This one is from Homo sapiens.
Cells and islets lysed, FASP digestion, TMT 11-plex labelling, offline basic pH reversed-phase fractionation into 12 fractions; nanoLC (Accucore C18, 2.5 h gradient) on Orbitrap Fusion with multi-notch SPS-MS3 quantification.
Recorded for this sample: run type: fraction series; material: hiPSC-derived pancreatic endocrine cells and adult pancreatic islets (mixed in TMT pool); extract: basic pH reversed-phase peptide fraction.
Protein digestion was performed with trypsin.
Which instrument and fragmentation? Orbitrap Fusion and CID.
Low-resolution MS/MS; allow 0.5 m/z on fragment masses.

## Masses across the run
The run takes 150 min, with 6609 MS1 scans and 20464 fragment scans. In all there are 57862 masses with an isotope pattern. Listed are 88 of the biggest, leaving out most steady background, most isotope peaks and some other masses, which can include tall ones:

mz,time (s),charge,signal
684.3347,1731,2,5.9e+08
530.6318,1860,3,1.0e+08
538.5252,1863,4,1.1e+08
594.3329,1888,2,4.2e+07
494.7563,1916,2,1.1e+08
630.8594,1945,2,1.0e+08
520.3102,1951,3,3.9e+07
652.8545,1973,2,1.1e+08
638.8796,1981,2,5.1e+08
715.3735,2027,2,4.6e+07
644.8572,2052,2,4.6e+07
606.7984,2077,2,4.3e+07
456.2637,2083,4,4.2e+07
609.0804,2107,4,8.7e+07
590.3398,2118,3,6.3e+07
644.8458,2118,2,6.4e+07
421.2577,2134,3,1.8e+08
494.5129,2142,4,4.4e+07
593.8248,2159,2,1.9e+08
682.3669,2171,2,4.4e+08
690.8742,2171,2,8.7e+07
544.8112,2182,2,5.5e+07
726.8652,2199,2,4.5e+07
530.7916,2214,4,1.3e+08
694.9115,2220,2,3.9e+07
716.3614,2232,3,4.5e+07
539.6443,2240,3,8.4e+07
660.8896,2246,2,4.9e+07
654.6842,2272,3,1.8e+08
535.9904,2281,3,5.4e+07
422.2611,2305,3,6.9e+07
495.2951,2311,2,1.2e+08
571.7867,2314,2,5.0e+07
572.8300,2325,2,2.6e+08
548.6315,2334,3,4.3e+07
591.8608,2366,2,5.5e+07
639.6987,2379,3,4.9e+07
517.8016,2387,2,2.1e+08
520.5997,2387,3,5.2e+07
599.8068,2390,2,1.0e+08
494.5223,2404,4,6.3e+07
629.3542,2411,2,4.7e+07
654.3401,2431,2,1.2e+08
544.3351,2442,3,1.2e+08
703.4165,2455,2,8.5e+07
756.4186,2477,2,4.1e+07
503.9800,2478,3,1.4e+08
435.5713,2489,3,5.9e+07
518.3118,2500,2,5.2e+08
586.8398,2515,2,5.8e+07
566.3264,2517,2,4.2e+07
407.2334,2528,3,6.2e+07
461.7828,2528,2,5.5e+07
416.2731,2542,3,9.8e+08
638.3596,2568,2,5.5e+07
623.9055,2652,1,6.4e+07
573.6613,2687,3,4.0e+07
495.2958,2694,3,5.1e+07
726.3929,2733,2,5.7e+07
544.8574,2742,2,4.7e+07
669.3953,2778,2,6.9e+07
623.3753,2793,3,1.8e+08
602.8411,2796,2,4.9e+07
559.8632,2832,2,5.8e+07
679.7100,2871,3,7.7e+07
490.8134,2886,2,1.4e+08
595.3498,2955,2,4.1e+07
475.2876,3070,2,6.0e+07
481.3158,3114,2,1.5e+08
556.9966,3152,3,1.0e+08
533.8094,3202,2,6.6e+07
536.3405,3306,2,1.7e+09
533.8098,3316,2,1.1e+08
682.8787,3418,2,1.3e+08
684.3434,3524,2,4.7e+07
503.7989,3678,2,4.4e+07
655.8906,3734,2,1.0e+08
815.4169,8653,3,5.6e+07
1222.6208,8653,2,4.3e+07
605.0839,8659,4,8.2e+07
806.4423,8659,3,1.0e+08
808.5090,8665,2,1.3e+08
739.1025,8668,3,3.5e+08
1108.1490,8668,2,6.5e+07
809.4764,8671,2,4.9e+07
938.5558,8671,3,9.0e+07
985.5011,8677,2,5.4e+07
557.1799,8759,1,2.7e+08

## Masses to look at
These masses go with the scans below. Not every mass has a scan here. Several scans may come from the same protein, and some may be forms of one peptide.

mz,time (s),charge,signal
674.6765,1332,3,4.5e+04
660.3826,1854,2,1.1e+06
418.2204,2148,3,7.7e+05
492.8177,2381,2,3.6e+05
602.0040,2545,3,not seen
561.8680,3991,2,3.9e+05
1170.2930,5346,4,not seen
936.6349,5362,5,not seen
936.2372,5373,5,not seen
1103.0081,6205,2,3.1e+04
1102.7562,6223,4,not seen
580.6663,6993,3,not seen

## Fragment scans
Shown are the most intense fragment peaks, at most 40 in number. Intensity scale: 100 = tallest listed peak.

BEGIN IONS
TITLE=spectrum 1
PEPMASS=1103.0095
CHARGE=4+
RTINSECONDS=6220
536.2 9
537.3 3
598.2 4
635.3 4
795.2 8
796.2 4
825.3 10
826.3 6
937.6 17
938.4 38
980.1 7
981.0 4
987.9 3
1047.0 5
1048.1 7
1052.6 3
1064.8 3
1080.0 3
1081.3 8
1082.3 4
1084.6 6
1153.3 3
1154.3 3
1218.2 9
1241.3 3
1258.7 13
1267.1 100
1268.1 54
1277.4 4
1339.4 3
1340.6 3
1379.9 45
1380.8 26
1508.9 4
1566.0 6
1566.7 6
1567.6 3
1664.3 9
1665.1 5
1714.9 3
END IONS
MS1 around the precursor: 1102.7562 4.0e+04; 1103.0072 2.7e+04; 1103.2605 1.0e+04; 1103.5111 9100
Assignment: [TMT6plex]-RPGASIQETC[Carbamidomethyl]ISC[Carbamidomethyl]EC[Carbamidomethyl]DPDGAVPGAPC[Carbamidomethyl]DPVTGQC[Carbamidomethyl]VC[Carbamidomethyl]K[TMT6plex] picked at isotope +2 (prob. 80%); [TMT6plex]-RPGASIQ[Deamidated]ETC[Carbamidomethyl]ISC[Carbamidomethyl]EC[Carbamidomethyl]DPDGAVPGAPC[Carbamidomethyl]DPVTGQC[Carbamidomethyl]VC[Carbamidomethyl]K[TMT6plex] picked at isotope +1 (prob. 10%)
Assignments for the leading candidate: b21++ at 1267.1 | b24++ at 1379.9 | y15++ at 938.4 | y12++ at 825.3 | y2+ at 536.2 | y7+ at 1081.3 | y4+ at 795.2 | y6+ at 980.1 | y9+ at 1277.4 | y3+ at 635.3 | y4+ M+1 at 796.2 | y6+ M+1 at 981.0 | y7+ M+1 at 1082.3 | y2+ M+1 at 537.3 | b18++ at 1153.3

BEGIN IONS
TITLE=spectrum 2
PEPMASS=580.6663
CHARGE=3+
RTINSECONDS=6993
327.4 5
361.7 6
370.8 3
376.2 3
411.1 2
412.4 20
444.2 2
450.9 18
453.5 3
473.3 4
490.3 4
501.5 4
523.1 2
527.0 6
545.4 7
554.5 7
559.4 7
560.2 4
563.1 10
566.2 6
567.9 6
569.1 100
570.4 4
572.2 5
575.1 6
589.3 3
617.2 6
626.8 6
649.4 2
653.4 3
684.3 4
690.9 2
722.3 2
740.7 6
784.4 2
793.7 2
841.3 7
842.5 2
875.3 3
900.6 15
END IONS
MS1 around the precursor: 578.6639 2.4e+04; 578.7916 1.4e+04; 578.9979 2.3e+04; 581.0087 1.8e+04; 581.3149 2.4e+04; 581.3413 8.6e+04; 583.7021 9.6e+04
Assignment: [TMT6plex]-RVVYSAFLMATPR (prob. 90%)
Assignments: y4+ at 444.2

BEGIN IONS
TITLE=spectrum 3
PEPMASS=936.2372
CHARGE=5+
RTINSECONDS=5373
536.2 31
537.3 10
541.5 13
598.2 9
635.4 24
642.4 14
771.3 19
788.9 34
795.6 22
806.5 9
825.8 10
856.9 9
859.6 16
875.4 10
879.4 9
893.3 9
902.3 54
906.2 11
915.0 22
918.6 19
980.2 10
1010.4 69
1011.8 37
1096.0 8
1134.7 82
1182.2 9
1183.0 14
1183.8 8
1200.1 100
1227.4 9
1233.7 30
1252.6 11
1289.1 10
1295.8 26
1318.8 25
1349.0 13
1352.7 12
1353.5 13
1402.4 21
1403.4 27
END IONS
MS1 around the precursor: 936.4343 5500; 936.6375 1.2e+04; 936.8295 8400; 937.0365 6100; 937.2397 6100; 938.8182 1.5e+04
Assignment: [TMT6plex]-NRRPGASIQETC[Carbamidomethyl]ISC[Carbamidomethyl]EC[Carbamidomethyl]DPDGAVPGAPC[Carbamidomethyl]DPVTGQC[Carbamidomethyl]VC[Carbamidomethyl]K[TMT6plex] (prob. 90%)
Assignments: b26+++ at 1010.4 | b22+++ at 902.3 | y2+ at 536.2 | b32+++ at 1233.7 | y3+ at 635.4 | y4+ at 795.6 | b23++ at 1402.4 | b20+++ at 859.6 | b8++ or y7++ at 541.5 | b22++ at 1352.7 | b33+++ at 1252.6 | y2+ M+1 at 537.3 | b20++ or b34-H2O+++ at 1289.1 | b13++ at 856.9 | b28+++ at 1096.0

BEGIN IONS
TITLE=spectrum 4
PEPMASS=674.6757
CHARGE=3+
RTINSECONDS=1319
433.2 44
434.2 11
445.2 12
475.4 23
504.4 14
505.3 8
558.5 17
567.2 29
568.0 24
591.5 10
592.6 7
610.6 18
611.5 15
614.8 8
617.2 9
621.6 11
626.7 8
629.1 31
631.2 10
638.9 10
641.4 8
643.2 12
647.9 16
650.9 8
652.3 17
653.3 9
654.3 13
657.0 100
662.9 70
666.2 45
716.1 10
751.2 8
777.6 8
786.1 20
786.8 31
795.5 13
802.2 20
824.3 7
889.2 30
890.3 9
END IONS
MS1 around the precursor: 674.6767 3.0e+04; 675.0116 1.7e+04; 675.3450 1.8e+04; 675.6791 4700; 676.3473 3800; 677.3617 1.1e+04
Assignment: [TMT6plex]-GGSGGEGASPSPSSSSAGK[TMT6plex] (prob. 90%)
Assignments: y2+ at 433.2 | b13++ at 629.1 | b9+ at 889.2 | y10++ at 567.2 | y8++ at 475.4 | b8+ at 802.2 | y11++ at 610.6 | y3+ at 504.4 | b17++ at 795.5 | b9++ at 445.2 | y2+ M+1 at 434.2 | b15++ at 716.1 | b9+ M+1 at 890.3

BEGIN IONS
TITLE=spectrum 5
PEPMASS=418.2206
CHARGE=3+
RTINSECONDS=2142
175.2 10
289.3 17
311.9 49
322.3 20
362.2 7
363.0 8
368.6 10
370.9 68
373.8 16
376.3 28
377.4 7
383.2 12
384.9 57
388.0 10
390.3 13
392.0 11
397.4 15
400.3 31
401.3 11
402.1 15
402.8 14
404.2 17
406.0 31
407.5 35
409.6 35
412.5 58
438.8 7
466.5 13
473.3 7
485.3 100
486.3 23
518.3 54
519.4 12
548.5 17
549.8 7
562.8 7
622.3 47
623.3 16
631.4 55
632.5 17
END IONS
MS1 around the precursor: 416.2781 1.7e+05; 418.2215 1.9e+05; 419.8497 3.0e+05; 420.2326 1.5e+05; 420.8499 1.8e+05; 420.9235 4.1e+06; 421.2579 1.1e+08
Assignment: [TMT6plex]-C[Carbamidomethyl]QLHYFR (prob. 99%)
Assignments: y3+ at 485.3 | precursor-H2O+++ at 412.5 | b4++ at 384.9 | b3+ at 631.4 | b2+ at 518.3 | y4++ at 311.9 | y4+ at 622.3 | y3+ M+1 at 486.3 | y2+ at 322.3 | b3+ M+1 at 632.5 | y4+ M+1 at 623.3 | b1+ at 390.3 | b5++ at 466.5 | b2+ M+1 at 519.4 | y1+ at 175.2 | y5++ at 368.6 | a1+ at 362.2

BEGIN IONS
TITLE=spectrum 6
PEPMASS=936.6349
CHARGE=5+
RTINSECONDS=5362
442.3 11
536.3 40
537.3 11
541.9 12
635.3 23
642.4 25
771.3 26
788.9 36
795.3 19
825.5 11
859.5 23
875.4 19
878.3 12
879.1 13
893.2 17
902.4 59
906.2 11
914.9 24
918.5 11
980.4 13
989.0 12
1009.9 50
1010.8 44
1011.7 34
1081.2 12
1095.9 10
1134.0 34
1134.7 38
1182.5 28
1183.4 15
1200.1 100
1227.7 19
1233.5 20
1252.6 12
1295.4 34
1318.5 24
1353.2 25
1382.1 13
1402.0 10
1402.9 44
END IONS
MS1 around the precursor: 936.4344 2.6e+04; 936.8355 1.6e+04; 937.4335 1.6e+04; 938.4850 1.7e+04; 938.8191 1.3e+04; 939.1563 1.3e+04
Assignment: [TMT6plex]-N[Deamidated]RRPGASIQETC[Carbamidomethyl]ISC[Carbamidomethyl]EC[Carbamidomethyl]DPDGAVPGAPC[Carbamidomethyl]DPVTGQC[Carbamidomethyl]VC[Carbamidomethyl]K[TMT6plex] picked at isotope +1 (prob. 50%); [TMT6plex]-NRRPGASIQETC[Carbamidomethyl]ISC[Carbamidomethyl]EC[Carbamidomethyl]DPDGAVPGAPC[Carbamidomethyl]DPVTGQC[Carbamidomethyl]VC[Carbamidomethyl]K[TMT6plex] picked at isotope +2 (prob. 35%); another sequence or form (prob. 15%)
Assignments for the leading candidate: b31+++ at 1200.1 | b22+++ at 902.4 | b23++ at 1402.9 | y2+ at 536.3 | b29+++ at 1134.7 | y22++ or b34+++ at 1295.4 | b22++ at 1353.2 | y3+ at 635.3 | y4+ at 795.3 | b21+++ at 879.1 | y6+ at 980.4 | b8++ at 541.9 | b33+++ at 1252.6 | y2+ M+1 at 537.3 | y12++ at 825.5

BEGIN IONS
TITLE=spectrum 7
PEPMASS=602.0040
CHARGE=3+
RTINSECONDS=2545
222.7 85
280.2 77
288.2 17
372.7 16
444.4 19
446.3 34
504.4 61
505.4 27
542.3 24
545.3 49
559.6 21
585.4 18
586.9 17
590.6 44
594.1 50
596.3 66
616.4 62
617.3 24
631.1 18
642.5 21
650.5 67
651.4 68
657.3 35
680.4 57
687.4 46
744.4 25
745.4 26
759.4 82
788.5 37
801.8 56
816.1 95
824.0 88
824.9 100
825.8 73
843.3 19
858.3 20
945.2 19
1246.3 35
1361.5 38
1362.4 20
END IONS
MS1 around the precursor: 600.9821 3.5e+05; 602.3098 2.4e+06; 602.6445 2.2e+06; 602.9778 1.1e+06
Assignment: [TMT6plex]-ETDERQAQLQK[TMT6plex] (prob. 55%); another sequence or form (prob. 45%)
Assignments: precursor-H2O+++ at 596.3 | y2+ at 504.4 | b8++ at 594.1 | y2+ M+1 at 505.4 | y4+ at 745.4 | y7-NH3++ or y7-H2O++ at 542.3 | b8-H2O++ at 585.4 | b3++ at 288.2

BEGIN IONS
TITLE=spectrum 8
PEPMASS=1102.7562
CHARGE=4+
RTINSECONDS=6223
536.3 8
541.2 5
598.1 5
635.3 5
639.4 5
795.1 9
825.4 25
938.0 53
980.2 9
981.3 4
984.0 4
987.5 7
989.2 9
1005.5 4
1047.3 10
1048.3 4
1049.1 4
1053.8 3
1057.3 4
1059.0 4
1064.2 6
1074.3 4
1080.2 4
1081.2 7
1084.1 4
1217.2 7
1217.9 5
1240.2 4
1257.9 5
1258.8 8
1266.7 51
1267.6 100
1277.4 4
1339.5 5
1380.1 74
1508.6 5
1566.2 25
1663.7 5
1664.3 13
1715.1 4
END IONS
Compared with scan 3, the neutral mass is about 269.15 Da lighter. Shared peaks include scan 3's y2+, y3+ and y4+. Moved by the same mass, divided by the ion's charge: that scan's b22++ to 1217.9 (b20++ here), b23++ to 1267.6 (b21++ here).
Assignment: [TMT6plex]-RPGASIQ[Deamidated]ETC[Carbamidomethyl]ISC[Carbamidomethyl]EC[Carbamidomethyl]DPDGAVPGAPC[Carbamidomethyl]DPVTGQC[Carbamidomethyl]VC[Carbamidomethyl]K[TMT6plex] (prob. 85%); [TMT6plex]-RPGASIQETC[Carbamidomethyl]ISC[Carbamidomethyl]EC[Carbamidomethyl]DPDGAVPGAPC[Carbamidomethyl]DPVTGQC[Carbamidomethyl]VC[Carbamidomethyl]K[TMT6plex] picked at isotope +1 (prob. 5%)
Assignments for the leading candidate: b21++ at 1267.6 | b24++ at 1380.1 | y15++ at 938.0 | y12++ at 825.4 | b27++ at 1566.2 | b29++ at 1664.3 | y6+ at 980.2 | y4+ at 795.1 | y2+ at 536.3 | y7+ at 1081.2 | y16++ at 987.5 | y7-NH3+ at 1064.2 | b20++ at 1217.9 | b26++ at 1508.6 | y7++ at 541.2 | y3+ at 635.3 | y9+ at 1277.4 | y6+ M+1 at 981.3

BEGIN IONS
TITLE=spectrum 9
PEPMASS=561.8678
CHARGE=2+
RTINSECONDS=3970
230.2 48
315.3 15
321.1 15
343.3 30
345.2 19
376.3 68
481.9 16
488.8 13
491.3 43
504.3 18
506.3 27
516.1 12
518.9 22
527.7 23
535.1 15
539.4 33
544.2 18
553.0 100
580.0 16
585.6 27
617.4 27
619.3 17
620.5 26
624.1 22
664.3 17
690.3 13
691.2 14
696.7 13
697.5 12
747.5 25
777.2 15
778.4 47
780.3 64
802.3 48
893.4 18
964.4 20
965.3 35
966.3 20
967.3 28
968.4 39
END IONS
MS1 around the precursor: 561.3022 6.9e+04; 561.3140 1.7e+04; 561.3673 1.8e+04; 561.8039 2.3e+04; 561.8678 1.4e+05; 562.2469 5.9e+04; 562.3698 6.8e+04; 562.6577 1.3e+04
Assignment: none found

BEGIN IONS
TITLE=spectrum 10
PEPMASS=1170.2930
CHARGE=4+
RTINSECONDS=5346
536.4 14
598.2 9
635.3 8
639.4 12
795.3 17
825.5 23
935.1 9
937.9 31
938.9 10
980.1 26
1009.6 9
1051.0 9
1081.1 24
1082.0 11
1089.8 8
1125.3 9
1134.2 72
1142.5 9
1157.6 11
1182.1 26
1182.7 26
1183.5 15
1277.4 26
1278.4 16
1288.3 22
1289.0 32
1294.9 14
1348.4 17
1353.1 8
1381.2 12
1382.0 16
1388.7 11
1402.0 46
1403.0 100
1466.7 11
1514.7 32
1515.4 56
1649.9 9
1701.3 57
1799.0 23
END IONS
Assignment: [TMT6plex]-NRRPGASIQETC[Carbamidomethyl]ISC[Carbamidomethyl]EC[Carbamidomethyl]DPDGAVPGAPC[Carbamidomethyl]DPVTGQC[Carbamidomethyl]VC[Carbamidomethyl]K[TMT6plex] picked at isotope +1 (prob. 65%); [TMT6plex]-N[Deamidated]RRPGASIQETC[Carbamidomethyl]ISC[Carbamidomethyl]EC[Carbamidomethyl]DPDGAVPGAPC[Carbamidomethyl]DPVTGQC[Carbamidomethyl]VC[Carbamidomethyl]K[TMT6plex] (prob. 15%); [TMT6plex]-NRRPGASIQ[Deamidated]ETC[Carbamidomethyl]ISC[Carbamidomethyl]EC[Carbamidomethyl]DPDGAVPGAPC[Carbamidomethyl]DPVTGQC[Carbamidomethyl]VC[Carbamidomethyl]K[TMT6plex] (prob. 5%)
Assignments for the leading candidate: b29+++ at 1134.2 | b23++ at 1402.0 | b26++ at 1514.7 | b20++ at 1289.0 | y15++ at 937.9 | y9+ at 1277.4 | y6+ at 980.1 | b18++ at 1182.7 | y7+ at 1081.1 | y12++ at 825.5 | b31++ or y30++ at 1799.0 | y4+ at 795.3 | b35+++ at 1348.4 | y9+ M+1 at 1278.4 | y22++ or b34+++ at 1294.9 | b36+++ at 1381.2 | y9++ at 639.4 | y20++ at 1157.6 | y7+ M+1 at 1082.0 | b23+++ at 935.1 | b17++ at 1125.3 | y3+ at 635.3

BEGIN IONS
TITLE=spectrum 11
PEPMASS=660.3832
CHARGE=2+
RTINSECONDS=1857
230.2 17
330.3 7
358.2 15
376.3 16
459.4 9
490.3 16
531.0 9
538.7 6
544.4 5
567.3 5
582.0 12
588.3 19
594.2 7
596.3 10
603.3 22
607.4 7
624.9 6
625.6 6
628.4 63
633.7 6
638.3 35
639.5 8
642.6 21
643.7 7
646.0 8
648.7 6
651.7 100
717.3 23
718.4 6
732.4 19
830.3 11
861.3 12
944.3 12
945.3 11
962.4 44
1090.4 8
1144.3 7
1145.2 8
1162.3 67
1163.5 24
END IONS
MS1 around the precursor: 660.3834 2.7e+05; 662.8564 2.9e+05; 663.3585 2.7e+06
Assignment: [TMT6plex]-QTEELNK[TMT6plex] (prob. 99%)
Assignments: precursor-H2O++ at 651.7 | y6+ at 962.4 | b4+ at 717.3 | y3+ at 603.3 | y4+ at 732.4 | b3+ at 588.3 | y1+ at 376.3 | y2+ at 490.3 | b1+ at 358.2 | b6+ at 944.3 | y5+ at 861.3 | b5+ at 830.3 | b2+ at 459.4 | a1+ at 330.3 | b4+ M+1 at 718.4

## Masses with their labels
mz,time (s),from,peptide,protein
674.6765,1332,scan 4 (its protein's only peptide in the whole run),[TMT6plex]-GGSGGEGASPSPSSSSAGK[TMT6plex],MTCL3 (rests on one peptide)
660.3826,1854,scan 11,[TMT6plex]-QTEELNK[TMT6plex],-
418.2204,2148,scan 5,[TMT6plex]-C[Carbamidomethyl]QLHYFR,LAMB3
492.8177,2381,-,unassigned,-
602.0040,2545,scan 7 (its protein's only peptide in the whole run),[TMT6plex]-ETDERQAQLQK[TMT6plex] (uncertain),"FRMPD3, if the peptide is right (rests on one peptide)"
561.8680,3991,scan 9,unassigned,-
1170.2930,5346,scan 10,[TMT6plex]-NRRPGASIQETC[Carbamidomethyl]ISC[Carbamidomethyl]EC[Carbamidomethyl]DPDGAVPGAPC[Carbamidomethyl]DPVTGQC[Carbamidomethyl]VC[Carbamidomethyl]K[TMT6plex] picked at isotope +1 (uncertain),LAMB3
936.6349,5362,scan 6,[TMT6plex]-N[Deamidated]RRPGASIQETC[Carbamidomethyl]ISC[Carbamidomethyl]EC[Carbamidomethyl]DPDGAVPGAPC[Carbamidomethyl]DPVTGQC[Carbamidomethyl]VC[Carbamidomethyl]K[TMT6plex] picked at isotope +1 (uncertain),LAMB3
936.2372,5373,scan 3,[TMT6plex]-NRRPGASIQETC[Carbamidomethyl]ISC[Carbamidomethyl]EC[Carbamidomethyl]DPDGAVPGAPC[Carbamidomethyl]DPVTGQC[Carbamidomethyl]VC[Carbamidomethyl]K[TMT6plex],LAMB3
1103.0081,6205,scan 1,[TMT6plex]-RPGASIQETC[Carbamidomethyl]ISC[Carbamidomethyl]EC[Carbamidomethyl]DPDGAVPGAPC[Carbamidomethyl]DPVTGQC[Carbamidomethyl]VC[Carbamidomethyl]K[TMT6plex] picked at isotope +2 (uncertain),LAMB3
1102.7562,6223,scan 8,[TMT6plex]-RPGASIQ[Deamidated]ETC[Carbamidomethyl]ISC[Carbamidomethyl]EC[Carbamidomethyl]DPDGAVPGAPC[Carbamidomethyl]DPVTGQC[Carbamidomethyl]VC[Carbamidomethyl]K[TMT6plex],LAMB3
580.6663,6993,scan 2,[TMT6plex]-RVVYSAFLMATPR,EFTUD2

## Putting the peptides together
- Scans 1, 3, 5, 6, 8 and 10: 3 peptides of Laminin subunit beta-3 (LAMB3, Q13751). These scans cover residues 358-402 of its 1172 residues.